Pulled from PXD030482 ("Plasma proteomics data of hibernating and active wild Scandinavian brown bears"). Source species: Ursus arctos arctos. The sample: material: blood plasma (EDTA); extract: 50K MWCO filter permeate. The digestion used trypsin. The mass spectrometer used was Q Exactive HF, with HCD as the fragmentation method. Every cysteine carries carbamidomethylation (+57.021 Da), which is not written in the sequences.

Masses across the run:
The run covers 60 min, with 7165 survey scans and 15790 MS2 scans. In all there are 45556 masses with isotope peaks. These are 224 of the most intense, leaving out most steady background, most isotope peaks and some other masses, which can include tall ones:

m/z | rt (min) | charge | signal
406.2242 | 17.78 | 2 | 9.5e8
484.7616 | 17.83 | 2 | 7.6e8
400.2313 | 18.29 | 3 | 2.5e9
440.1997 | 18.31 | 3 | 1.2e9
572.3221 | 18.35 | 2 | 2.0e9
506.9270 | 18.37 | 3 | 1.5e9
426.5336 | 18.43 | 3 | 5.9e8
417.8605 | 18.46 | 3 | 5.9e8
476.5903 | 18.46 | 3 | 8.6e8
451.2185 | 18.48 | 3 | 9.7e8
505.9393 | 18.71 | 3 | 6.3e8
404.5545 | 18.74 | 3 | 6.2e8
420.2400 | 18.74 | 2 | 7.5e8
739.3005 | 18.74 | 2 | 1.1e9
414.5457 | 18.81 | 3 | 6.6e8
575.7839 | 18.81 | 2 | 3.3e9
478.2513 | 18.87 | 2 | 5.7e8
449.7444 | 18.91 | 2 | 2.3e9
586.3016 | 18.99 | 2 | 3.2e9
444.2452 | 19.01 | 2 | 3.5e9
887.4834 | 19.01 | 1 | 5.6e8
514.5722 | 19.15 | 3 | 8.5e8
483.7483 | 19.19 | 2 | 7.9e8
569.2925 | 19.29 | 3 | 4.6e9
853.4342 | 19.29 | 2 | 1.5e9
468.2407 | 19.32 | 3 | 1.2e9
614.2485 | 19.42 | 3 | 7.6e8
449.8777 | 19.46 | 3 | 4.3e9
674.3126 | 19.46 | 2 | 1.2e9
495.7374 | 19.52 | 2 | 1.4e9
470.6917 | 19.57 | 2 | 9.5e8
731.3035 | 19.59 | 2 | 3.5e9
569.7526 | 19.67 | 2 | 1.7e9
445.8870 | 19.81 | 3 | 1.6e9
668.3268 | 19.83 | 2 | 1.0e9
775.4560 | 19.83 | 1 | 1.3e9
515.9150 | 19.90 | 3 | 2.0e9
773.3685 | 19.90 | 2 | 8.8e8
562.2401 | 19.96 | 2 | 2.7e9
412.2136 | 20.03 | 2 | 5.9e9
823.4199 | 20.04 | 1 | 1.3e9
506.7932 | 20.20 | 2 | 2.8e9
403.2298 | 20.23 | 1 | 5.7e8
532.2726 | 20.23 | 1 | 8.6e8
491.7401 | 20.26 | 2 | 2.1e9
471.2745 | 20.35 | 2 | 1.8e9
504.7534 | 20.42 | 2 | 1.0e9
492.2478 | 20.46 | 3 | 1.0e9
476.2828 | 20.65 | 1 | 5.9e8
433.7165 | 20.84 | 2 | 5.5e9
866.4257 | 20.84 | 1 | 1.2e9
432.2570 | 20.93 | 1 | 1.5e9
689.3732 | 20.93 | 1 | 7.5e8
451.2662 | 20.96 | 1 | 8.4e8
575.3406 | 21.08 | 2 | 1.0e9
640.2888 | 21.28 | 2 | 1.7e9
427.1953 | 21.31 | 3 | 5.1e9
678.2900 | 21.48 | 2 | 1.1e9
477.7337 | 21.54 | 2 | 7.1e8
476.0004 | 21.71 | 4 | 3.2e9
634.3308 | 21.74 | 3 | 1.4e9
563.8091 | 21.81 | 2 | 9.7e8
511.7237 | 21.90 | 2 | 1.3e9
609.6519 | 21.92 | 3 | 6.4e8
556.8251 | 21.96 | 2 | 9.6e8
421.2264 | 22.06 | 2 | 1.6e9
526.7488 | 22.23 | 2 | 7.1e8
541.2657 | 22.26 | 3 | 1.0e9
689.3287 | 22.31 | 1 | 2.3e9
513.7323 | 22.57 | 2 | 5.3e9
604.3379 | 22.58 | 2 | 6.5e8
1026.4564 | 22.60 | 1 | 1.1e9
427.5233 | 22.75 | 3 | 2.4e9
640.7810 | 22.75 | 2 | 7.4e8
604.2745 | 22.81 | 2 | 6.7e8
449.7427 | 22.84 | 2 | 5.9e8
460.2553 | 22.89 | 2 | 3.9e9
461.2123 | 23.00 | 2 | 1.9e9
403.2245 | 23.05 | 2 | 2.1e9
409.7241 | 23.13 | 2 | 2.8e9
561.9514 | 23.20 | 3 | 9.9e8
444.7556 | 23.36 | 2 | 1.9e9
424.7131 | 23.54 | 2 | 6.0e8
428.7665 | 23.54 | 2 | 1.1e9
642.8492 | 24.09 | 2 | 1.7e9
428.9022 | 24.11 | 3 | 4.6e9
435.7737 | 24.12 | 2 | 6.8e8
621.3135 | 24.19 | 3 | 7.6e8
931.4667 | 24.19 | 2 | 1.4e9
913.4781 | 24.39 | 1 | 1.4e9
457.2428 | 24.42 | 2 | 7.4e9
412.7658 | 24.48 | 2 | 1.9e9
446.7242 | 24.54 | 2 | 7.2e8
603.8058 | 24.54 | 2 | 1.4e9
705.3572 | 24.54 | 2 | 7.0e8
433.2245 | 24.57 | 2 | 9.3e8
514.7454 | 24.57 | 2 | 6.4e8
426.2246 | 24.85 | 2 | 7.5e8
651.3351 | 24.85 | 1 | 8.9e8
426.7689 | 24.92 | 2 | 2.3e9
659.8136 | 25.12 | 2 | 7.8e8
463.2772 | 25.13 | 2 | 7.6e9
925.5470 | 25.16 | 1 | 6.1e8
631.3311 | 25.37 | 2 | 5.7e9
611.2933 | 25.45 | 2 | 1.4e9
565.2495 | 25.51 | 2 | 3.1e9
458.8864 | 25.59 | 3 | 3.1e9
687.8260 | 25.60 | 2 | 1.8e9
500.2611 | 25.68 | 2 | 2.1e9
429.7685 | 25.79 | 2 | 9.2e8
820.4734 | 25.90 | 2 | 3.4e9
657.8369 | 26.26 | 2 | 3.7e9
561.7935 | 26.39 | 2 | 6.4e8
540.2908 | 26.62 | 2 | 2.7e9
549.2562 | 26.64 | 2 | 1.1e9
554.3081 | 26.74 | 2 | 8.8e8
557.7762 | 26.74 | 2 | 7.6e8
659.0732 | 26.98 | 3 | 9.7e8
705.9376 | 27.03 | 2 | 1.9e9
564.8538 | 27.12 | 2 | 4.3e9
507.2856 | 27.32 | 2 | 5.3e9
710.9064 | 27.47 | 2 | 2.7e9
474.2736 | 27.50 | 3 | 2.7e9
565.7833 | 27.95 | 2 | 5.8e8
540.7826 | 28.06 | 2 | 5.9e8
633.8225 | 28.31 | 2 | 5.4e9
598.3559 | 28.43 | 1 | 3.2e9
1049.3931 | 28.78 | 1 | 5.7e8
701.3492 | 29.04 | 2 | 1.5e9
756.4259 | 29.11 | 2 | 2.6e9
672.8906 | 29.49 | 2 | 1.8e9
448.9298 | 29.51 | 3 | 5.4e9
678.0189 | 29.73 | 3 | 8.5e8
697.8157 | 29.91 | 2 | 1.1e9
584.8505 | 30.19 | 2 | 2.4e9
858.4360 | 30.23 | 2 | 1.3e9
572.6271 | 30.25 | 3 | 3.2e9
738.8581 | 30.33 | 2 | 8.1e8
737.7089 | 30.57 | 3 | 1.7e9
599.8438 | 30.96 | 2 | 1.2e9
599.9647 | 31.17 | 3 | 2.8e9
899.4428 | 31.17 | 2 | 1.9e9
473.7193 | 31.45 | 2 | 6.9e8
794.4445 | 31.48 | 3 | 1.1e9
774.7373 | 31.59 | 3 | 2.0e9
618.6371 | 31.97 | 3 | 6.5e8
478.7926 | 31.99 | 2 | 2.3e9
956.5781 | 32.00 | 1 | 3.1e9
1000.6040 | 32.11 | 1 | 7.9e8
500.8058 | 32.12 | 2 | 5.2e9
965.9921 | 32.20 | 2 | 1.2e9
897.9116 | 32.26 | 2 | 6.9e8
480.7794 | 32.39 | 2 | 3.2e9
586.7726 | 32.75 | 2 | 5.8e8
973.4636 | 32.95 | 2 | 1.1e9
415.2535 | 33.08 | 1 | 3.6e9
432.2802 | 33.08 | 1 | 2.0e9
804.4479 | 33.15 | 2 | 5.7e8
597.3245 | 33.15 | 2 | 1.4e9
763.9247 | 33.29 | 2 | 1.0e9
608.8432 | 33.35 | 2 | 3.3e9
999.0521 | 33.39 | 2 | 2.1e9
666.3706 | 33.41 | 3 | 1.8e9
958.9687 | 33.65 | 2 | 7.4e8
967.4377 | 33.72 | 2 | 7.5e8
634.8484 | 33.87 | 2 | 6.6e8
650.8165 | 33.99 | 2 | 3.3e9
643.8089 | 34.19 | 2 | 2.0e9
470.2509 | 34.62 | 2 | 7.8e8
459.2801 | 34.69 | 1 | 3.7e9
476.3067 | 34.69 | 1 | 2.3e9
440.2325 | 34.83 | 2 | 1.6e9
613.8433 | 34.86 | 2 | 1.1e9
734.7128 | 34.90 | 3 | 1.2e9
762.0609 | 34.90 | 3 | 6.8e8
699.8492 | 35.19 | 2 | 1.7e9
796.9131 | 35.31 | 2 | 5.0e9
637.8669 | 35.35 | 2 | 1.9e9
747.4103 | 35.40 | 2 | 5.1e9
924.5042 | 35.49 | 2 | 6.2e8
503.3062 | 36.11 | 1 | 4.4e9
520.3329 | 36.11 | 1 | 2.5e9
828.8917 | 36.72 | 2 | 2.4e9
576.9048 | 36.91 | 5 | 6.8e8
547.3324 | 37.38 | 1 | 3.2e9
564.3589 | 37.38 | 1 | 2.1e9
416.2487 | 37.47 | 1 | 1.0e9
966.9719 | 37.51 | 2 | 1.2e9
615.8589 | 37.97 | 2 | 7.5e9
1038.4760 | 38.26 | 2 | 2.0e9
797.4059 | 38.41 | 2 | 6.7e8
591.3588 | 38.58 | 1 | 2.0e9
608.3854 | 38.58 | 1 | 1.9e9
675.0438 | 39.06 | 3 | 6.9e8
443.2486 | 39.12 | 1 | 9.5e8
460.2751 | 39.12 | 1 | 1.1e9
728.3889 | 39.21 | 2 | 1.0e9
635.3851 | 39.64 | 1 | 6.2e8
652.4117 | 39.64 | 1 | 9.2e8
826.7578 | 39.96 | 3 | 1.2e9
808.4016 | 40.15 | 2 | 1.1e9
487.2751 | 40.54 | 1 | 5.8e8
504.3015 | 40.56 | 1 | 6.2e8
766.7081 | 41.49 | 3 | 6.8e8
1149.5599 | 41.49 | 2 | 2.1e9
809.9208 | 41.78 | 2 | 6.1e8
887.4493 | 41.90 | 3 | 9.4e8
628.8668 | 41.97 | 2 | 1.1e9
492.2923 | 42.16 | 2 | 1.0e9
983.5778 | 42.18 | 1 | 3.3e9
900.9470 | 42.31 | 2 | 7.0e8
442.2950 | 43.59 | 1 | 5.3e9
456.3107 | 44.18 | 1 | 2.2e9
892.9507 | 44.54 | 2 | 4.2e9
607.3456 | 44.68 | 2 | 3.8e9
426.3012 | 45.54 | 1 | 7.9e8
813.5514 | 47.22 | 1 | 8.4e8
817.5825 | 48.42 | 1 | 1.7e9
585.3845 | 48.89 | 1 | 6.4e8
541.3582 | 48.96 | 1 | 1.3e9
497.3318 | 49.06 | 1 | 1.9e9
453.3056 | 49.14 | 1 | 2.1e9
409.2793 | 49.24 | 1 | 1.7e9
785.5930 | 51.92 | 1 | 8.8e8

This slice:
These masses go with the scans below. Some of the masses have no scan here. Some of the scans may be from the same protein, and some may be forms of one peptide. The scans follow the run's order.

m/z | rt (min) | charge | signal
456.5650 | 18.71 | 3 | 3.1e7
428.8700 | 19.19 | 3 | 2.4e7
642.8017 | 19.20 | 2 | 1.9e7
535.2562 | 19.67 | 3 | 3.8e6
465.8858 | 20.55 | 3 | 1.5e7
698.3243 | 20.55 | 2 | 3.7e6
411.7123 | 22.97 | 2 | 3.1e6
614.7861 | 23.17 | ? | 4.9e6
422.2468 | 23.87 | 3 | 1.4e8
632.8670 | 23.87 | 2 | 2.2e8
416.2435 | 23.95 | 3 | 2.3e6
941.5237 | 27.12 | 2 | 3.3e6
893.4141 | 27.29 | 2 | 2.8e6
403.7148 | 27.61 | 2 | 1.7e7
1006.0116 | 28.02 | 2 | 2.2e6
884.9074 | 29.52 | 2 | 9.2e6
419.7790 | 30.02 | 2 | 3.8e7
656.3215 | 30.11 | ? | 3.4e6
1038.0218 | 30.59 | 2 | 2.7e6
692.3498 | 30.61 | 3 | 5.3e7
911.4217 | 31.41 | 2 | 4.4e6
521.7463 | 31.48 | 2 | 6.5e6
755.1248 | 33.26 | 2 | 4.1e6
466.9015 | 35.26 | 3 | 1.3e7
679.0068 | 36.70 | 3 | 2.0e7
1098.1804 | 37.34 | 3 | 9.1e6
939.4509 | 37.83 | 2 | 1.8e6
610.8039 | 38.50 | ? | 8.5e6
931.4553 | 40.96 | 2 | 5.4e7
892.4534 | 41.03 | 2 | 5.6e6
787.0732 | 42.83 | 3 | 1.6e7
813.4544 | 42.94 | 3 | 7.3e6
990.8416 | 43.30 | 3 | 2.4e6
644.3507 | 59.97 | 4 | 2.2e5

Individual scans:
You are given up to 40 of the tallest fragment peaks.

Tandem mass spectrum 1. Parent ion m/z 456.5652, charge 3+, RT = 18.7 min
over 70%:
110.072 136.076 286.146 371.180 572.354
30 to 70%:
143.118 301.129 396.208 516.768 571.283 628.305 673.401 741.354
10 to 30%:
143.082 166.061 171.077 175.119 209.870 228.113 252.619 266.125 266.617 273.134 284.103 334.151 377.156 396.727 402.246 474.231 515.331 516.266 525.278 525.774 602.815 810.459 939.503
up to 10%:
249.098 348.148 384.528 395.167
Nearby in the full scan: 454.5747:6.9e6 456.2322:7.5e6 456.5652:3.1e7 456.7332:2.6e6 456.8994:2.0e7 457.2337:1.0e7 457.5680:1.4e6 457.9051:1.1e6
Peptide: YHQEHTGLNLR
Confidence: 99%
Source protein: Apolipoprotein B-100 (APOB, A0A8M1F8I6, Ursus maritimus)
Peak assignments: 110.072 (imm H); 136.076 (imm Y); 175.119 (y1); 266.125 (internal-HQ); 273.134 (a2); 301.129 (b2); 348.148 (b5²⁺); 377.156 (internal-HQE-H2O); 395.167 (internal-HQE); 396.727 (y7-H2O²⁺); 402.246 (y3); 515.331 (y4); 525.278 (y9-H2O²⁺); 525.774 (y9-NH3²⁺); 572.354 (y5); 602.815 (y10²⁺); 673.401 (y6); 810.459 (y7); 939.503 (y8)

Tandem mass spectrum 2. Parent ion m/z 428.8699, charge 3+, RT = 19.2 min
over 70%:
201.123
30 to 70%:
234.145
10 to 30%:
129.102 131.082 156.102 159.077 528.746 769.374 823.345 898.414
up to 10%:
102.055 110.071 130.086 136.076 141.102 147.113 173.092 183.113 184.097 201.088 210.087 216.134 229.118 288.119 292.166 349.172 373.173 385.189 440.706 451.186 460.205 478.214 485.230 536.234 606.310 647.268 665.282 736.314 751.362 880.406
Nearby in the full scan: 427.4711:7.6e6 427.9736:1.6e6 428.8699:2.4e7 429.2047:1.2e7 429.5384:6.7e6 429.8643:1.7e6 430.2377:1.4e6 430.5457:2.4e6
Peptide: DISAEYKEDSK
Confidence: 99%
Source protein: Apolipoprotein B-100 (APOB, A0A8M1F8I6, Ursus maritimus)
Peak assignments: 102.055 (imm E); 129.102 (y1-H2O); 130.086 (y1-NH3); 131.082 (internal-SA-CO); 136.076 (imm Y); 147.113 (y1); 159.077 (internal-SA); 173.092 (internal-AE-CO); 201.088 (internal-AE); 201.123 (a2); 216.134 (y2-H2O); 229.118 (b2); 234.145 (y2); 288.119 (internal-SAE); 292.166 (internal-YK); 349.172 (y3); 373.173 (internal-KED); 385.189 (y6²⁺); 440.706 (y7-H2O²⁺); 460.205 (y4-H2O); 478.214 (y4); 485.230 (y8²⁺); 528.746 (y9²⁺); 536.234 (internal-YKED); 606.310 (y5); 751.362 (y6-H2O); 769.374 (y6); 880.406 (y7-H2O); 898.414 (y7)

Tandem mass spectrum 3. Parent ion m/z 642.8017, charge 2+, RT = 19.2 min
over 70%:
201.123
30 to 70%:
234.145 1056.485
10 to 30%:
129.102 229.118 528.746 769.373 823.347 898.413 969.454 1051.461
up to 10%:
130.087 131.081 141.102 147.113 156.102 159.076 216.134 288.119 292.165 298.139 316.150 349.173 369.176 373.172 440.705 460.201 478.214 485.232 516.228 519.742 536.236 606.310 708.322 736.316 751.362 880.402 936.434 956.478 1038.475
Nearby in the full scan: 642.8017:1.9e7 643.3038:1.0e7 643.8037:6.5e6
The same neutral mass as scan 2, at another charge and at about the same time. The peaks in common include that scan's y2, y3, y4, y5, y6, y7, y8²⁺ and y9²⁺.
Peptide: DISAEYKEDSK
Confidence: 99%
Source protein: Apolipoprotein B-100 (APOB, A0A8M1F8I6, Ursus maritimus)
Peak assignments: 129.102 (y1-H2O); 130.087 (y1-NH3); 131.081 (internal-SA-CO); 147.113 (y1); 159.076 (internal-SA); 201.123 (a2); 216.134 (y2-H2O); 229.118 (b2); 234.145 (y2); 288.119 (internal-SAE); 292.165 (internal-YK); 298.139 (b3-H2O); 316.150 (b3); 349.173 (y3); 369.176 (b4-H2O); 373.172 (internal-KED); 440.705 (y7-H2O²⁺); 460.201 (y4-H2O); 478.214 (y4); 485.232 (y8²⁺); 516.228 (b5); 519.742 (y9-H2O²⁺); 528.746 (y9²⁺); 536.236 (internal-YKED); 606.310 (y5); 751.362 (y6-H2O); 769.373 (y6); 880.402 (y7-H2O); 898.413 (y7); 936.434 (b8); 969.454 (y8); 1038.475 (y9-H2O); 1051.461 (b9); 1056.485 (y9)

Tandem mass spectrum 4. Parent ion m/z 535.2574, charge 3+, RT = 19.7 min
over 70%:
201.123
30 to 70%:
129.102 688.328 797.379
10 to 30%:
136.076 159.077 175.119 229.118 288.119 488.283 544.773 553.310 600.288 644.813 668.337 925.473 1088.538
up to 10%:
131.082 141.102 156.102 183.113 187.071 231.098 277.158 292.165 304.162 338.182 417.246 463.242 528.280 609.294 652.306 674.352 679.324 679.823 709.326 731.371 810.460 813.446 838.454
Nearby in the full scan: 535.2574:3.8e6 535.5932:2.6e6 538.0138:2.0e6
Compared with scan 3, this peptide measures about 319.16 Da heavier. Recurring here: that scan's b2. Shifted by that mass: scan 3's y2 to 553.310 (y4 here), y3 to 668.337 (y5 here), y4 to 797.379 (y6 here), y5 to 925.473 (y7 here), y6 to 1088.538 (y8 here).
Peptide: DISAEYKEDSKYR
Confidence: 99%
Source protein: Apolipoprotein B-100 (APOB, A0A8M1F8I6, Ursus maritimus)
Peak assignments: 131.082 (internal-SA-CO); 136.076 (imm Y); 159.077 (internal-SA); 175.119 (y1); 201.123 (a2); 229.118 (b2); 277.158 (y4²⁺); 288.119 (internal-SAE); 292.165 (internal-YK); 338.182 (y2); 463.242 (y7²⁺); 544.773 (y8²⁺); 553.310 (y4); 600.288 (y9-H2O²⁺); 609.294 (y9²⁺); 644.813 (y10²⁺); 668.337 (y5); 679.324 (y11-H2O²⁺); 679.823 (y11-H2O²⁺ iso1); 688.328 (y11²⁺); 797.379 (y6); 925.473 (y7); 1088.538 (y8)

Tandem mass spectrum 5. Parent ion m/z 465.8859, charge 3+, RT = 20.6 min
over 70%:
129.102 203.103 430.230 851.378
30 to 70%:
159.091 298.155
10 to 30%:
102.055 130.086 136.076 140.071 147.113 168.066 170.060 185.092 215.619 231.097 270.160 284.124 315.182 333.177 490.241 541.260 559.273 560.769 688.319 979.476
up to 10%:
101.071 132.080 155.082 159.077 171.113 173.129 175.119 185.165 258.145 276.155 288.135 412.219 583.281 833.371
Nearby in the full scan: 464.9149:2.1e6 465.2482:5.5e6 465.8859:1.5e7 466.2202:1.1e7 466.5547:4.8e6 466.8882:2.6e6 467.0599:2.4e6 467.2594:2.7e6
Peptide: TEWKYEEPGEK
Confidence: 99%
Source protein: Apolipoprotein B-100 (APOB, A0A8M1F8I6, Ursus maritimus)
Peak assignments: 102.055 (imm E); 129.102 (y1-H2O); 130.086 (y1-NH3); 136.076 (imm Y); 147.113 (y1); 155.082 (internal-PG); 159.091 (imm W); 203.103 (a2); 215.619 (y4²⁺); 231.097 (b2); 258.145 (y2-H2O); 276.155 (y2); 284.124 (internal-EPG); 315.182 (internal-WK); 333.177 (y3); 412.219 (y4-H2O); 430.230 (y4); 490.241 (y8²⁺); 541.260 (y5-H2O); 559.273 (y5); 583.281 (y9²⁺); 688.319 (y6); 833.371 (y7-H2O); 851.378 (y7); 979.476 (y8)

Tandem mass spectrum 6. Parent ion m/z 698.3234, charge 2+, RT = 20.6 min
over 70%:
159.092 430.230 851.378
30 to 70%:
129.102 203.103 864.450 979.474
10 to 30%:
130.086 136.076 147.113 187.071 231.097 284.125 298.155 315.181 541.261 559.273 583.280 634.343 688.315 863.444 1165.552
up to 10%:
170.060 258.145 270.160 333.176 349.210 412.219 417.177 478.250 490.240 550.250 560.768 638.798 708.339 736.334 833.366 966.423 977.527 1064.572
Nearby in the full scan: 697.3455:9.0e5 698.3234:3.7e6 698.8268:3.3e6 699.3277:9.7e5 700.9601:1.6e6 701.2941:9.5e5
Same neutral mass as scan 5, at another charge and at about the same time. Shared peaks include that scan's y3, y4, y5, y6, y7, y8, y8²⁺ and y9²⁺.
Peptide: TEWKYEEPGEK
Confidence: 99%
Source protein: Apolipoprotein B-100 (APOB, A0A8M1F8I6, Ursus maritimus)
Peak assignments: 129.102 (y1-H2O); 130.086 (y1-NH3); 136.076 (imm Y); 147.113 (y1); 159.092 (imm W); 187.071 (internal-GE); 203.103 (a2); 231.097 (b2); 258.145 (y2-H2O); 284.125 (internal-EPG); 315.181 (internal-WK); 333.176 (y3); 412.219 (y4-H2O); 417.177 (b3); 430.230 (y4); 490.240 (y8²⁺); 541.261 (y5-H2O); 550.250 (internal-KYEE); 559.273 (y5); 583.280 (y9²⁺); 638.798 (y10-H2O²⁺); 688.315 (y6); 708.339 (b5); 833.366 (y7-H2O); 851.378 (y7); 966.423 (b7); 979.474 (y8); 1165.552 (y9)

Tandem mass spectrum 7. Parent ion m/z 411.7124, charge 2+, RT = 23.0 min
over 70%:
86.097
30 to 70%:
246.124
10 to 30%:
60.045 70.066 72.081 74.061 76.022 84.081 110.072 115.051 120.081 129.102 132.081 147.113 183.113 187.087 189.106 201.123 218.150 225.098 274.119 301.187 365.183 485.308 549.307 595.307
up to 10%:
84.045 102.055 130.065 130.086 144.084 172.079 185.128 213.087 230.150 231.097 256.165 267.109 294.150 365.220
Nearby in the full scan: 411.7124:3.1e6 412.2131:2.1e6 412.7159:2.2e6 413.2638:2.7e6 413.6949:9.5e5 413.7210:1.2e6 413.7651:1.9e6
Peptide: SWAIAM[Oxidation]K
Confidence: 95%
Source protein: Apolipoprotein B-100 (APOB, A0A8M1F8I6, Ursus maritimus)
Peak assignments: 60.045 (a1); 84.081 (imm K-NH3); 86.097 (imm L/I); 129.102 (y1-H2O); 130.086 (y1-NH3); 147.113 (y1); 230.150 (y2-CH4SO); 246.124 (a2); 256.165 (internal-AIA); 274.119 (b2); 294.150 (y2); 301.187 (y3-CH4SO); 365.183 (y3); 485.308 (y5-CH4SO); 549.307 (y5)

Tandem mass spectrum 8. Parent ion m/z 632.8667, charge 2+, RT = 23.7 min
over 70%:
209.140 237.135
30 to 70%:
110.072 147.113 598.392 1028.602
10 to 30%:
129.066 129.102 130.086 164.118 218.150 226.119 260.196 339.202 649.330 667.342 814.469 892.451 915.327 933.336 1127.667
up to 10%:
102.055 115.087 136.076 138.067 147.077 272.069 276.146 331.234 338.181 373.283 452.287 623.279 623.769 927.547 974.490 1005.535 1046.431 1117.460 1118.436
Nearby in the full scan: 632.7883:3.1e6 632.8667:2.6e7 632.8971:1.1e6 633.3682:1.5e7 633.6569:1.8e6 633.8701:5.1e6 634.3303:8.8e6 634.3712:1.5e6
Peptide: HVTLSEPQIIK
Confidence: 99%
Source protein: Beta-2-microglobulin (B2M, A0A452RW07, Ursus americanus)
Peak assignments: 102.055 (imm E); 110.072 (imm H); 129.102 (y1-H2O); 130.086 (y1-NH3); 147.113 (y1); 209.140 (a2); 226.119 (internal-PQ); 237.135 (b2); 260.196 (y2); 338.181 (b3); 339.202 (internal-PQI); 373.283 (y3); 452.287 (internal-PQII); 598.392 (y5); 649.330 (b6-H2O); 667.342 (b6); 814.469 (y7); 892.451 (b8); 927.547 (y8); 1005.535 (b9); 1028.602 (y9); 1127.667 (y10)

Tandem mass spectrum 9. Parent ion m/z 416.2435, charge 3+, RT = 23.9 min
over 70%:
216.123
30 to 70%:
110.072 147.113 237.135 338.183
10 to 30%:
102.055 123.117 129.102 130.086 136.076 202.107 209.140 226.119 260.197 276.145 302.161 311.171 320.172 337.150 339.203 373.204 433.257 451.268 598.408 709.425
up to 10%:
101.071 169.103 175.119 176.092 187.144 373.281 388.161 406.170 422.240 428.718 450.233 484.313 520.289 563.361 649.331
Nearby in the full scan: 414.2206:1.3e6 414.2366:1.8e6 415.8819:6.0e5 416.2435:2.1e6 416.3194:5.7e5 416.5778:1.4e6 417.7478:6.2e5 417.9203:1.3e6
Against scan 8, the neutral mass is about 18.01 Da lighter. Shared peaks include scan 8's b2, b3, y1, y2 and y3. Shifted by that mass: scan 8's b6 to 649.331.
Peptide: HVTLS[Dehydrated]EPQIIK
Confidence: 55%
Lower-ranked matches: HVTLSE[Dehydrated]PQIIK, 25%; HVT[Dehydrated]LSEPQIIK, 10%
Source protein: Beta-2-microglobulin (B2M, A0A452RW07, Ursus americanus)
Peak assignments under the best match: 101.071 (imm Q); 102.055 (imm E); 110.072 (imm H); 129.102 (y1-H2O); 130.086 (y1-NH3); 147.113 (y1); 187.144 (y3²⁺); 209.140 (a2); 226.119 (internal-PQ); 237.135 (b2); 260.197 (y2); 320.172 (b3-H2O); 338.183 (b3); 339.203 (internal-PQI); 373.281 (y3); 428.718 (b8-H2O²⁺); 433.257 (b4-H2O); 451.268 (b4); 484.313 (y4-NH3); 520.289 (b5); 649.331 (b6); 709.425 (y6-H2O)

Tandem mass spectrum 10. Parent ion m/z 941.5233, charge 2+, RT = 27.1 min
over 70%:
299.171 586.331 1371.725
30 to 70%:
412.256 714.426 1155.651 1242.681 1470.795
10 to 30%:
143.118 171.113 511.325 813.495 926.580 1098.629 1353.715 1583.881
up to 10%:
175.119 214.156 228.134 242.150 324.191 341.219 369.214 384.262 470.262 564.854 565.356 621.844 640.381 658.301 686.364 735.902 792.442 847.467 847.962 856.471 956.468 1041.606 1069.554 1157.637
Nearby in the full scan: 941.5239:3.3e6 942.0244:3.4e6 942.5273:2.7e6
Peptide: EVQLVASGGDLVKPGGSLR
Confidence: 75%
Peak assignments: 143.118 (internal-VA-CO); 171.113 (internal-VA); 175.119 (y1); 214.156 (internal-QL-CO); 228.134 (internal-VQ); 242.150 (internal-QL); 341.219 (internal-VQL); 412.256 (internal-QLVA); 470.262 (b4); 586.331 (y6); 621.844 (y13²⁺); 714.426 (y7); 813.495 (y8); 926.580 (y9); 956.468 (b10); 1041.606 (y10); 1069.554 (b11); 1098.629 (y11); 1155.651 (y12); 1242.681 (y13)

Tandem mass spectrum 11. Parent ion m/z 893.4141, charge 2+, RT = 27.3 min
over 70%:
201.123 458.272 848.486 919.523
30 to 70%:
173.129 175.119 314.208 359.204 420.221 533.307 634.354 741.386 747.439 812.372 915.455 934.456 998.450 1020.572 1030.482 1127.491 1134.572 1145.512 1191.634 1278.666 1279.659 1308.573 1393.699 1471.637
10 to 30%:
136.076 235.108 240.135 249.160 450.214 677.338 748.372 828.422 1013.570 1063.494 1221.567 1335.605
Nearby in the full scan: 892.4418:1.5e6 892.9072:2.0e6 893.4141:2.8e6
Peptide: GSLQNSAEWAYQGAM[Oxidation]R via the M+1 peak
Confidence: 70%
Source protein: Apolipoprotein B-100 (APOB, A0A8M1F8I6, Ursus maritimus), if the peptide is right
Peak assignments: 136.076 (imm Y); 175.119 (y1); 240.135 (b3-H2O); 450.214 (y4); 677.338 (y6-CH4SO); 748.372 (y7-CH4SO); 812.372 (y7); 934.456 (y8-CH4SO); 998.450 (y8); 1063.494 (y9-CH4SO); 1127.491 (y9); 1221.567 (y11-CH4SO); 1335.605 (b12)

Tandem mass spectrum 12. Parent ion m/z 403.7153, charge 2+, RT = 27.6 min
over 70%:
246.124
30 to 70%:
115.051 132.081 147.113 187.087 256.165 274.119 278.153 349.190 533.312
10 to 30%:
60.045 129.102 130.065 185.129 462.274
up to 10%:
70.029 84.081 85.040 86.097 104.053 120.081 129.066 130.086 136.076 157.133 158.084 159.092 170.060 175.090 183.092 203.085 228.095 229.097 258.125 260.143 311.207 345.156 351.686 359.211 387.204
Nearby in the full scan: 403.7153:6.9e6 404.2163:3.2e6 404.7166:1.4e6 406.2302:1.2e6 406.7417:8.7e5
Relative to scan 7, this peptide measures about 15.99 Da lighter. The peaks in common include scan 7's b2 and y1. Moved by the same mass: that scan's y2 to 278.153, y3 to 349.190, y5 to 533.312.
Peptide: SWAIAMK
Confidence: 99%
Source protein: Apolipoprotein B-100 (APOB, A0A8M1F8I6, Ursus maritimus)
Peak assignments: 60.045 (a1); 84.081 (imm K-NH3); 86.097 (imm L/I); 104.053 (imm M); 129.102 (y1-H2O); 130.086 (y1-NH3); 147.113 (y1); 157.133 (internal-AI-CO); 159.092 (imm W); 175.090 (internal-AM-CO); 185.129 (internal-AI); 203.085 (internal-AM); 246.124 (a2); 256.165 (internal-AIA); 258.125 (internal-WA); 260.143 (y2-H2O); 274.119 (b2); 278.153 (y2); 345.156 (b3); 349.190 (y3); 351.686 (y6-NH3²⁺); 387.204 (internal-AIAM); 462.274 (y4); 533.312 (y5)

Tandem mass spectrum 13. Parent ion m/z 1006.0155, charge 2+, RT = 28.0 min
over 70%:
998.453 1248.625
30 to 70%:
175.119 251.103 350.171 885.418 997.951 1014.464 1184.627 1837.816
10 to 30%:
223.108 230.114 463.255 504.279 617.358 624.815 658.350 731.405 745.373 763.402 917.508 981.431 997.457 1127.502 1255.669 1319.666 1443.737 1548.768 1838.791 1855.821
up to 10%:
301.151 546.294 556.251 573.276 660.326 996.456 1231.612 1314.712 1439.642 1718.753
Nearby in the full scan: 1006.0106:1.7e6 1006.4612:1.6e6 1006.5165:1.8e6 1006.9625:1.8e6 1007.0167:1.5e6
Peptide: unassigned

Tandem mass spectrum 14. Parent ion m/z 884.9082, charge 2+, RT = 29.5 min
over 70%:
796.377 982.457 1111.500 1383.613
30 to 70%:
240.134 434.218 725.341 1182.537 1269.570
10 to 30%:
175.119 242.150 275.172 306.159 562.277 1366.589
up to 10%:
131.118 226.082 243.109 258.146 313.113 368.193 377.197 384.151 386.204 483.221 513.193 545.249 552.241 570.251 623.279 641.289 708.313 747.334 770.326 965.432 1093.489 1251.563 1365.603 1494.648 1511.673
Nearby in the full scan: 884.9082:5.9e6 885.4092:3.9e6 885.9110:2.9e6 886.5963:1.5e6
Peptide: GSLQNSAEWAYQGAMR
Confidence: 99%
Source protein: Apolipoprotein B-100 (APOB, A0A8M1F8I6, Ursus maritimus)
Peak assignments: 175.119 (y1); 240.134 (b3-H2O); 242.150 (internal-LQ); 243.109 (internal-QN); 258.146 (b3); 306.159 (y2); 368.193 (b4-H2O); 377.197 (y3); 386.204 (b4); 434.218 (y4); 483.221 (b5-NH3); 545.249 (y5-NH3); 562.277 (y5); 570.251 (b6-NH3); 641.289 (b7-NH3); 708.313 (y6-NH3); 725.341 (y6); 747.334 (y13-H2O²⁺); 770.326 (b8-NH3); 796.377 (y7); 965.432 (y8-NH3); 982.457 (y8); 1093.489 (y9-H2O); 1111.500 (y9); 1182.537 (y10); 1251.563 (y11-H2O); 1269.570 (y11); 1365.603 (y12-H2O); 1366.589 (y12-NH3); 1383.613 (y12); 1494.648 (y13-NH3); 1511.673 (y13)

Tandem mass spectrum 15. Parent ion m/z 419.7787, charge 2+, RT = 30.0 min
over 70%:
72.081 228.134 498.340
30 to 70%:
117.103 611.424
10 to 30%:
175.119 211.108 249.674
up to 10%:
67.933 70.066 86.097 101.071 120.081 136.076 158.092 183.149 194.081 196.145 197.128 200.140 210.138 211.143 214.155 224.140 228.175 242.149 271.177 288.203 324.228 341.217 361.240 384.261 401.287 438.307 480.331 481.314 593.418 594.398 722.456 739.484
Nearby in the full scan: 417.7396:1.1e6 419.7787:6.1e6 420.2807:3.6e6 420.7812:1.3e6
Peptide: VQIPILR
Confidence: 99%
Source protein: Apolipoprotein B-100 (APOB, A0A8M1F8I6, Ursus maritimus)
Peak assignments: 70.066 (imm P); 72.081 (imm V); 86.097 (imm L/I); 101.071 (imm Q); 158.092 (y1-NH3); 175.119 (y1); 183.149 (internal-IP-CO); 200.140 (a2); 211.108 (b2-NH3); 211.143 (internal-IP); 214.155 (internal-QI-CO); 228.134 (b2); 242.149 (internal-QI); 249.674 (y4²⁺); 271.177 (y2-NH3); 288.203 (y2); 324.228 (internal-IPI); 341.217 (b3); 384.261 (y3-NH3); 401.287 (y3); 480.331 (y4-H2O); 481.314 (y4-NH3); 498.340 (y4); 594.398 (y5-NH3); 611.424 (y5); 722.456 (y6-NH3); 739.484 (y6)

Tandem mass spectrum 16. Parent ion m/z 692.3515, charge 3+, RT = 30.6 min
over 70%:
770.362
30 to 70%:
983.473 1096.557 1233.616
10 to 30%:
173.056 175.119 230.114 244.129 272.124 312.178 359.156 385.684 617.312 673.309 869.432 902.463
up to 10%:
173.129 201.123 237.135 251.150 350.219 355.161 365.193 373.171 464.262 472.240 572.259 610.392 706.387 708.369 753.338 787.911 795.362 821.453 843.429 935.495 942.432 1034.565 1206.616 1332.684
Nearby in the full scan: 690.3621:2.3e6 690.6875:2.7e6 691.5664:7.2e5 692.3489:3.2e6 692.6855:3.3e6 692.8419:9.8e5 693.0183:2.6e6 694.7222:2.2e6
Peptide: DGVTQELVHLNVPTMEHR
Confidence: 75%
Peak assignments: 173.056 (b2); 173.129 (internal-VT-CO); 175.119 (y1); 201.123 (internal-VT); 230.114 (internal-TQ); 237.135 (internal-VH); 244.129 (a3); 251.150 (internal-HL); 272.124 (b3); 312.178 (y2); 350.219 (internal-LVH); 355.161 (b4-H2O); 359.156 (internal-TQE); 365.193 (internal-HLN); 373.171 (b4); 385.684 (y6²⁺); 464.262 (internal-VHLN); 472.240 (internal-TQEL); 572.259 (y4); 617.312 (y10²⁺); 673.309 (y5); 753.338 (y6-NH3); 770.362 (y6); 787.911 (y13²⁺); 843.429 (y14-NH3²⁺); 869.432 (y7); 902.463 (y15²⁺); 983.473 (y8); 1096.557 (y9); 1206.616 (b11); 1233.616 (y10); 1332.684 (y11)

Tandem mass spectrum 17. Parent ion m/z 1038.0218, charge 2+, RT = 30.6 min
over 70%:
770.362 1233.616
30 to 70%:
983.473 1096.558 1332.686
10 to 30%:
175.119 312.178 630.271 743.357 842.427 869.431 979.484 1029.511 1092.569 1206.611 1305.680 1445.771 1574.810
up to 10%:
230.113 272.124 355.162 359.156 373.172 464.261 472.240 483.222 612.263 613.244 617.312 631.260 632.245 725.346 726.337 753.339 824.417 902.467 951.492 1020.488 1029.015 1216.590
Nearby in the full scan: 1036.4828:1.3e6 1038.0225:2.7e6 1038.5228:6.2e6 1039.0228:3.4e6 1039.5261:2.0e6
Peptide: DGVTQELVHLNVPTMEHR
Confidence: 75%
Peak assignments: 175.119 (y1); 230.113 (internal-TQ); 272.124 (b3); 312.178 (y2); 355.162 (b4-H2O); 359.156 (internal-TQE); 373.172 (b4); 464.261 (internal-VHLN); 472.240 (internal-TQEL); 483.222 (b5-H2O); 612.263 (b6-H2O); 613.244 (b6-NH3); 617.312 (y10²⁺); 630.271 (b6); 725.346 (b7-H2O); 726.337 (b7-NH3); 743.357 (b7); 753.339 (y6-NH3); 770.362 (y6); 824.417 (b8-H2O); 842.427 (b8); 869.431 (y7); 902.467 (y15²⁺); 951.492 (a9); 979.484 (b9); 983.473 (y8); 1029.015 (prec-H2O²⁺); 1029.511 (prec-NH3²⁺); 1092.569 (b10); 1096.558 (y9); 1206.611 (b11); 1216.590 (y10-NH3); 1233.616 (y10); 1305.680 (b12); 1332.686 (y11); 1445.771 (y12); 1574.810 (y13)

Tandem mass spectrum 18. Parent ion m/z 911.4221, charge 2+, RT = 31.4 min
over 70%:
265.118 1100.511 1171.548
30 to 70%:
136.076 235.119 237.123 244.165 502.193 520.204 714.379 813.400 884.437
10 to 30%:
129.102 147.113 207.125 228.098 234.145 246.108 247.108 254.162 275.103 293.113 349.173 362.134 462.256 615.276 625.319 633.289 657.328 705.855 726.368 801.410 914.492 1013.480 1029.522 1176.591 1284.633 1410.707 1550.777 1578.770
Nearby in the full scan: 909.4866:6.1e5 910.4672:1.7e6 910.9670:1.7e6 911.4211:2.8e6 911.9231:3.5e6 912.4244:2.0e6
Peptide: EYSGTIASEASTYLN[Deamidated]SK
Confidence: 99%
Source protein: Apolipoprotein B-100 (APOB, A0A8M1F8I6, Ursus maritimus)
Peak assignments: 129.102 (y1-H2O); 136.076 (imm Y); 147.113 (y1); 228.098 (internal-SGT-H2O); 234.145 (y2); 246.108 (internal-SGT); 265.118 (a2); 275.103 (b2-H2O); 293.113 (b2); 349.173 (y3); 362.134 (b3-H2O); 462.256 (y4); 520.204 (b5-H2O); 625.319 (y5); 633.289 (b6-H2O); 726.368 (y6); 813.400 (y7); 884.437 (y8); 1013.480 (y9); 1100.511 (y10); 1171.548 (y11); 1284.633 (y12)

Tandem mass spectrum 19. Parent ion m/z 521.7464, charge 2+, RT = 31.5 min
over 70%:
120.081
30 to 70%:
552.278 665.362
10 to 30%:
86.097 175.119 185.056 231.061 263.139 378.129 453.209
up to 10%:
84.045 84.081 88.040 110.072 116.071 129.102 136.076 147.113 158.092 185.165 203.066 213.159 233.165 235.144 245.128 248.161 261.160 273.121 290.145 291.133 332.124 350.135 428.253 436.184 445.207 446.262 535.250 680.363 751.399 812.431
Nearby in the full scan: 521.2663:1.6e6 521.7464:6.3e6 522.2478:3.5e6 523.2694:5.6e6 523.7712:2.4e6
Peptide: DDFLVYDR
Confidence: 99%
Source protein: Selenoprotein P N-terminal domain-containing protein (A0A452R8V8, Ursus americanus)
Peak assignments: 86.097 (imm L/I); 88.040 (a1); 120.081 (imm F); 136.076 (imm Y); 158.092 (y1-NH3); 175.119 (y1); 185.165 (internal-LV-CO); 203.066 (a2); 213.159 (internal-LV); 231.061 (b2); 233.165 (internal-FL-CO); 235.144 (internal-VY-CO); 261.160 (internal-FL); 263.139 (internal-VY); 273.121 (y2-NH3); 290.145 (y2); 350.135 (a3); 378.129 (b3); 436.184 (y3-NH3); 453.209 (y3); 535.250 (y4-NH3); 552.278 (y4); 665.362 (y5); 812.431 (y6)

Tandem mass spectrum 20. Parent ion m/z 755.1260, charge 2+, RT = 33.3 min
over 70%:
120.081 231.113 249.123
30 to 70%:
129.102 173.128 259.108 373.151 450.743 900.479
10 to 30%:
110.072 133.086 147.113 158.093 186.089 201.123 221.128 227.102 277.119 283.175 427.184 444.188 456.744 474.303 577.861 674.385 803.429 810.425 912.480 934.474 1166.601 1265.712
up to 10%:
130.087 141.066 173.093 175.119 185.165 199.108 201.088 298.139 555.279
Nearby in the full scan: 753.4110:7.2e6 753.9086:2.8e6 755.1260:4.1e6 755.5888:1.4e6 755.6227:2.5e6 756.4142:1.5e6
Peptide: none found

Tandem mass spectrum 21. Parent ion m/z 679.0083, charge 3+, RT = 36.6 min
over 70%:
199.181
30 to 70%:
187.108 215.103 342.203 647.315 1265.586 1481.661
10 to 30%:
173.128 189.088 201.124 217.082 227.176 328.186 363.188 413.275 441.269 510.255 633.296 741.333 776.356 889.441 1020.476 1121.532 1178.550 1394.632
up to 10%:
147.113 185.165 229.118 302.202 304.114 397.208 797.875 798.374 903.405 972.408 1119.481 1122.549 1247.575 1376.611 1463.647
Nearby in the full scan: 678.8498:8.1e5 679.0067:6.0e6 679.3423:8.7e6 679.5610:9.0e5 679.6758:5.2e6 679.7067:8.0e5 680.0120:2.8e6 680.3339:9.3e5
Peptide: LIDVISESGTMLEHFSEK
Confidence: 99%
Source protein: Apolipoprotein B-100 (APOB, A0A8M1F8I6, Ursus maritimus)
Peak assignments: 147.113 (y1); 173.128 (internal-IS-CO); 187.108 (internal-DV-CO); 189.088 (internal-SE-CO); 199.181 (a2); 201.124 (internal-IS); 215.103 (internal-DV); 217.082 (internal-SE); 227.176 (b2); 229.118 (internal-ID); 304.114 (internal-SES); 328.186 (internal-IDV); 342.203 (b3); 363.188 (y3); 413.275 (a4); 441.269 (b4); 510.255 (y4); 633.296 (y11²⁺); 647.315 (y5); 741.333 (y13²⁺); 776.356 (y6); 797.875 (y14²⁺); 798.374 (y14²⁺ iso1); 889.441 (y7); 1020.476 (y8); 1121.532 (y9); 1178.550 (y10); 1247.575 (y11-H2O); 1265.586 (y11); 1376.611 (y12-H2O); 1394.632 (y12); 1463.647 (y13-H2O); 1481.661 (y13)

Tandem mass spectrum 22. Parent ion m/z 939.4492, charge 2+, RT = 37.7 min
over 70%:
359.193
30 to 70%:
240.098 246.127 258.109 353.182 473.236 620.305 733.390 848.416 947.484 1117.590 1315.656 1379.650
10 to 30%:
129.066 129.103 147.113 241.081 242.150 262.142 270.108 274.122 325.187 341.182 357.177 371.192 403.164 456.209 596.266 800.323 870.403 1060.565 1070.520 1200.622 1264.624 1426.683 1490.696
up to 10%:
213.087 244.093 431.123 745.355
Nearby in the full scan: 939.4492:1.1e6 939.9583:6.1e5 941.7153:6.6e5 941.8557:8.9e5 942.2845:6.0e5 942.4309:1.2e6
Peptide: EQLQDM[Oxidation]GLVDLFNPDK
Confidence: 99%
Source protein: Antithrombin-III (SERPINC1, A0A452RZB4, Ursus americanus)
Peak assignments: 129.103 (y1-H2O); 147.113 (y1); 213.087 (internal-PD); 240.098 (b2-H2O); 241.081 (b2-NH3); 242.150 (internal-QL); 244.093 (internal-QD); 258.109 (b2); 262.142 (y2); 341.182 (y3-H2O); 353.182 (b3-H2O); 357.177 (internal-LQD); 359.193 (y3); 371.192 (b3); 456.209 (y4-NH3); 473.236 (y4); 596.266 (b5-H2O); 620.305 (y5); 733.390 (y6); 745.355 (y13-H2O²⁺); 800.323 (b7-H2O); 848.416 (y7); 947.484 (y8); 1060.565 (y9); 1117.590 (y10); 1200.622 (y11-CH4SO); 1264.624 (y11); 1315.656 (y12-CH4SO); 1379.650 (y12); 1490.696 (y13-NH3)

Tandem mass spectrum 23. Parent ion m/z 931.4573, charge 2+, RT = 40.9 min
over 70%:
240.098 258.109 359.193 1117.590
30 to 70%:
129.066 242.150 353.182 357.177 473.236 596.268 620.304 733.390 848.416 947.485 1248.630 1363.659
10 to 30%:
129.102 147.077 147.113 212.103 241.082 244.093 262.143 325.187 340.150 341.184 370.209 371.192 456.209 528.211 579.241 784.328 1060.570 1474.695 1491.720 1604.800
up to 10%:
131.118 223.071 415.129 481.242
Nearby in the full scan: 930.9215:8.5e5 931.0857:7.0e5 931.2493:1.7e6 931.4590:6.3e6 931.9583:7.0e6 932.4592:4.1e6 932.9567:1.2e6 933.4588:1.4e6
Against scan 22, this peptide measures about 15.98 Da lighter. The peaks in common include that scan's y3, y4, y5, y6, y7, y8, y9 and y10. Shifted by that mass: scan 22's y11 to 1248.630, y12 to 1363.659.
Peptide: EQLQDMGLVDLFNPDK
Confidence: 99%
Source protein: Antithrombin-III (SERPINC1, A0A452RZB4, Ursus americanus)
Peak assignments: 129.102 (y1-H2O); 147.113 (y1); 212.103 (internal-NP); 240.098 (b2-H2O); 241.082 (b2-NH3); 242.150 (internal-QL); 244.093 (internal-QD); 258.109 (b2); 262.143 (y2); 341.184 (y3-H2O); 353.182 (b3-H2O); 357.177 (internal-LQD); 359.193 (y3); 370.209 (internal-QLQ); 371.192 (b3); 456.209 (y4-NH3); 473.236 (y4); 481.242 (b4-H2O); 596.268 (b5-H2O); 620.304 (y5); 733.390 (y6); 784.328 (b7-H2O); 848.416 (y7); 947.485 (y8); 1060.570 (y9); 1117.590 (y10); 1248.630 (y11); 1363.659 (y12); 1474.695 (y13-NH3); 1491.720 (y13); 1604.800 (y14)

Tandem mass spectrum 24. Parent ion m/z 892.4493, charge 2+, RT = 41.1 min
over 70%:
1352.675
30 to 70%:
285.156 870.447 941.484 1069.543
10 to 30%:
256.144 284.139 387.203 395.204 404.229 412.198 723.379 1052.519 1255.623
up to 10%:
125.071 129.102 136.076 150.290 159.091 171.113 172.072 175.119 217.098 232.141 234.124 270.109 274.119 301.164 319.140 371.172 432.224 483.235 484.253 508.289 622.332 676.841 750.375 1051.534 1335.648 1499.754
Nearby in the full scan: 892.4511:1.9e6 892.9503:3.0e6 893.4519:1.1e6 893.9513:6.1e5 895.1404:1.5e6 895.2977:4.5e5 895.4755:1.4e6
Peptide: LGNFPWQAFTNIYGR
Confidence: 99%
Source protein: Complement C1r subcomponent (C1R, A0A452SF09, Ursus americanus)
Peak assignments: 136.076 (imm Y); 159.091 (imm W); 171.113 (b2); 172.072 (internal-GN); 175.119 (y1); 232.141 (y2); 256.144 (internal-PW-CO); 284.139 (internal-PW); 285.156 (b3); 319.140 (internal-GNF); 395.204 (y3); 404.229 (a4); 412.198 (internal-PWQ); 432.224 (b4); 483.235 (internal-PWQA); 508.289 (y4); 622.332 (y5); 676.841 (y11²⁺); 723.379 (y6); 750.375 (y12²⁺); 870.447 (y7); 941.484 (y8); 1051.534 (y9-H2O); 1052.519 (y9-NH3); 1069.543 (y9); 1255.623 (y10); 1335.648 (y11-NH3); 1352.675 (y11); 1499.754 (y12)

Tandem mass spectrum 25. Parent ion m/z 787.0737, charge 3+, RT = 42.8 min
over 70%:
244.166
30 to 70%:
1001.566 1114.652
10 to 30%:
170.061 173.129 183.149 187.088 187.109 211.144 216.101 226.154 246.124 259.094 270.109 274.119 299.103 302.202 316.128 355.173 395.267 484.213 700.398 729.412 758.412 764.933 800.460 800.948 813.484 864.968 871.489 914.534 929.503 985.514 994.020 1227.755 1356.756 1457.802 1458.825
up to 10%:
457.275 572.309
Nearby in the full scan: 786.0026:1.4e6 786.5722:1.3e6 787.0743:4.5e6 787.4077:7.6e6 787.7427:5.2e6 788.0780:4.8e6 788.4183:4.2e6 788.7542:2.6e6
Peptide: VSWEEEAATELLSTLKDNVPK
Confidence: 99%
Source protein: Apolipoprotein B-100 (APOB, A0A8M1F8I6, Ursus maritimus)
Peak assignments: 187.109 (b2); 226.154 (y2-H2O); 244.166 (y2); 246.124 (internal-SW-CO); 259.094 (internal-EE); 274.119 (internal-SW); 316.128 (internal-WE); 355.173 (b3-H2O); 457.275 (y4); 484.213 (b4-H2O); 572.309 (y5); 700.398 (y6); 729.412 (y13²⁺); 764.933 (y14²⁺); 800.460 (y15²⁺); 813.484 (y7); 864.968 (y16²⁺); 914.534 (y8); 929.503 (y17²⁺); 985.514 (y18-NH3²⁺); 994.020 (y18²⁺); 1001.566 (y9); 1114.652 (y10); 1227.755 (y11); 1356.756 (y12); 1457.802 (y13)

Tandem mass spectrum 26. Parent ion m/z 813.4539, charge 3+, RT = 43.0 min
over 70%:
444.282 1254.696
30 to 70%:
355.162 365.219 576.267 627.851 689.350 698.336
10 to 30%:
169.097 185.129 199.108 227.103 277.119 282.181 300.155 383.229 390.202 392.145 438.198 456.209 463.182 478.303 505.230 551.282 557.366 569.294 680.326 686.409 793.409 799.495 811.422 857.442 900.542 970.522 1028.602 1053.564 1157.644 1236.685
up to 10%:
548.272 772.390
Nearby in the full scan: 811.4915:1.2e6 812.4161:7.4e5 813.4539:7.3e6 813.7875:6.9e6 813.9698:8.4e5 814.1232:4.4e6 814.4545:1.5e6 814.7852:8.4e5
Peptide: IADFELPAITIPEQTIEIPSIK
Confidence: 99%
Source protein: Apolipoprotein B-100 (APOB, A0A8M1F8I6, Ursus maritimus)
Peak assignments: 169.097 (internal-PA); 185.129 (b2); 199.108 (internal-PE-CO); 227.103 (internal-PE); 277.119 (internal-FE); 282.181 (internal-LPA); 300.155 (b3); 355.162 (internal-PEQ); 383.229 (internal-PAIT); 390.202 (internal-FEL); 392.145 (internal-DFE); 444.282 (y4); 456.209 (internal-PEQT); 463.182 (internal-ADFE); 505.230 (internal-DFEL); 548.272 (a5); 557.366 (y5); 569.294 (internal-PEQTI); 576.267 (b5); 627.851 (y11²⁺); 686.409 (y6); 689.350 (b6); 698.336 (internal-PEQTIE); 799.495 (y7); 857.442 (b8); 900.542 (y8); 970.522 (b9); 1028.602 (y9); 1053.564 (b10-H2O); 1157.644 (y10); 1236.685 (y11-H2O); 1254.696 (y11)

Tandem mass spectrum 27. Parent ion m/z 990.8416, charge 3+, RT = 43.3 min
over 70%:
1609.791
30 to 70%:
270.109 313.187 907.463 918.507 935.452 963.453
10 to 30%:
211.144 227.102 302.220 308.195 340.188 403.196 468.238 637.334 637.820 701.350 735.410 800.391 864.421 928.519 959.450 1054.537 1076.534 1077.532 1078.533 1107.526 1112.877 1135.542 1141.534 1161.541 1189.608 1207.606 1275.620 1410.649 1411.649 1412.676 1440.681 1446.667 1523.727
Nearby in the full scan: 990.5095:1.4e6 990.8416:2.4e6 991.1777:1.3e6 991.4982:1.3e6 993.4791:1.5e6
Peptide: ALVEQGFTVPEIQTTFGTMPAFEVSLR via the M+2 peak
Confidence: 40%
Lower-ranked matches: ALVEQGFTVPEIQ[Deamidated]TTFGTMPAFEVSLR via the M+1 peak, 5%; ALVEQ[Deamidated]GFTVPEIQTTFGTMPAFEVSLR via the M+1 peak, 5%
Source protein: Apolipoprotein B-100 (APOB, A0A8M1F8I6, Ursus maritimus), if the peptide is right
Peak assignments under the best match: 918.507 (y8); 1189.608 (y11-H2O); 1207.606 (y11)

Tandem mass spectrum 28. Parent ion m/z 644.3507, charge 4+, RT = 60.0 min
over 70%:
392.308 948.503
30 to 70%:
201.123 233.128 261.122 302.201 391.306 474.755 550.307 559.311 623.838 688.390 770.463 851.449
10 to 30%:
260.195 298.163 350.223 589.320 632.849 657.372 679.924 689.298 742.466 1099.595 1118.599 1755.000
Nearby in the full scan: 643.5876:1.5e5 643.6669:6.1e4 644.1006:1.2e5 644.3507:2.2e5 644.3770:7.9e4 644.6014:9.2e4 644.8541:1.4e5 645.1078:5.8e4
Peptide: LVHHLGLPYSFLTFPYVEEAIK via the M+1 peak
Confidence: 90%
Source protein: Selenoprotein P N-terminal domain-containing protein (A0A452R8V8, Ursus americanus)
Peak assignments: 233.128 (internal-PY-CO); 260.195 (y2); 261.122 (internal-PY); 350.223 (b3); 474.755 (y8²⁺); 550.307 (b10-H2O²⁺); 559.311 (b10²⁺); 589.320 (y5); 623.838 (b11-H2O²⁺); 632.849 (b11²⁺); 657.372 (b6); 688.390 (y6); 770.463 (b7); 851.449 (y7); 948.503 (y8); 1099.595 (b10-H2O)

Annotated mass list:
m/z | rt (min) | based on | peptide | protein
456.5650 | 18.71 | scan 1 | YHQEHTGLNLR | APOB
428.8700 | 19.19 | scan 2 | DISAEYKEDSK | APOB
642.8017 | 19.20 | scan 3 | DISAEYKEDSK | APOB
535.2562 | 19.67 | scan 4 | DISAEYKEDSKYR | APOB
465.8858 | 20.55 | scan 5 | TEWKYEEPGEK | APOB
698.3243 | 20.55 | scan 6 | TEWKYEEPGEK | APOB
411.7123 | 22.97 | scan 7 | SWAIAM[Oxidation]K | APOB
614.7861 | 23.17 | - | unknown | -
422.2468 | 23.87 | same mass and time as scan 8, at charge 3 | HVTLSEPQIIK | B2M
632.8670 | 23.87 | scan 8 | HVTLSEPQIIK | B2M
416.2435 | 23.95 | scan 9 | HVTLS[Dehydrated]EPQIIK (site uncertain) | B2M
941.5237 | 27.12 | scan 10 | EVQLVASGGDLVKPGGSLR (uncertain) | -
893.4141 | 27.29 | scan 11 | GSLQNSAEWAYQGAM[Oxidation]R via the M+1 peak (uncertain) | APOB, if the peptide is right
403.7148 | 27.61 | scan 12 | SWAIAMK | APOB
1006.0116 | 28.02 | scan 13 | unknown | -
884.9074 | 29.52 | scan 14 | GSLQNSAEWAYQGAMR | APOB
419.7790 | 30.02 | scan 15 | VQIPILR | APOB
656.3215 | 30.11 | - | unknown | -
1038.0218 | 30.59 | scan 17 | DGVTQELVHLNVPTMEHR (uncertain) | -
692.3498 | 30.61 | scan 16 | DGVTQELVHLNVPTMEHR (uncertain) | -
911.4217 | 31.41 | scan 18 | EYSGTIASEASTYLN[Deamidated]SK | APOB
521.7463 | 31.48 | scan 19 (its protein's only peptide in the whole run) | DDFLVYDR | Selenoprotein P N-terminal domain-containing protein (A0A452R8V8) (rests on one peptide)
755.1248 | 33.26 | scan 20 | unknown | -
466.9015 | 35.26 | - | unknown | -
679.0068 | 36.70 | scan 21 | LIDVISESGTMLEHFSEK | APOB
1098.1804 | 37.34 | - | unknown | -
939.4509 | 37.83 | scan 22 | EQLQDM[Oxidation]GLVDLFNPDK | SERPINC1
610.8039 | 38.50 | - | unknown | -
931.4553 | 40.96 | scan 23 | EQLQDMGLVDLFNPDK | SERPINC1
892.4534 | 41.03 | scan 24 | LGNFPWQAFTNIYGR | C1R
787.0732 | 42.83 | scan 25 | VSWEEEAATELLSTLKDNVPK | APOB
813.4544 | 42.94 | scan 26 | IADFELPAITIPEQTIEIPSIK | APOB
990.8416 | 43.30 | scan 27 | ALVEQGFTVPEIQTTFGTMPAFEVSLR via the M+2 peak (only a guess) | APOB, if the peptide is right
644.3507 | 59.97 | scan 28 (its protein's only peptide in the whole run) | LVHHLGLPYSFLTFPYVEEAIK via the M+1 peak | Selenoprotein P N-terminal domain-containing protein (A0A452R8V8) (rests on one peptide)

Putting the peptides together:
- Scans 1, 2, 3, 4, 5, 6, 7, 12, 14, 15, 18, 21, 25 and 26: 11 peptides of Apolipoprotein B-100 (APOB, A0A8M1F8I6, Ursus maritimus). These scans cover residues 3300-3306, 3377-3393, 3716-3737, 3822-3834, 3910-3920, 3925-3945, 3957-3967, 3975-3990, 4142-4159 and 4355-4361 of its 4441 residues. Scans 11 and 27 may belong here too.
- Scans 19 and 28: 2 peptides of Selenoprotein P N-terminal domain-containing protein (A0A452R8V8, Ursus americanus). These scans cover residues 131-138 and 142-163 of its 204 residues.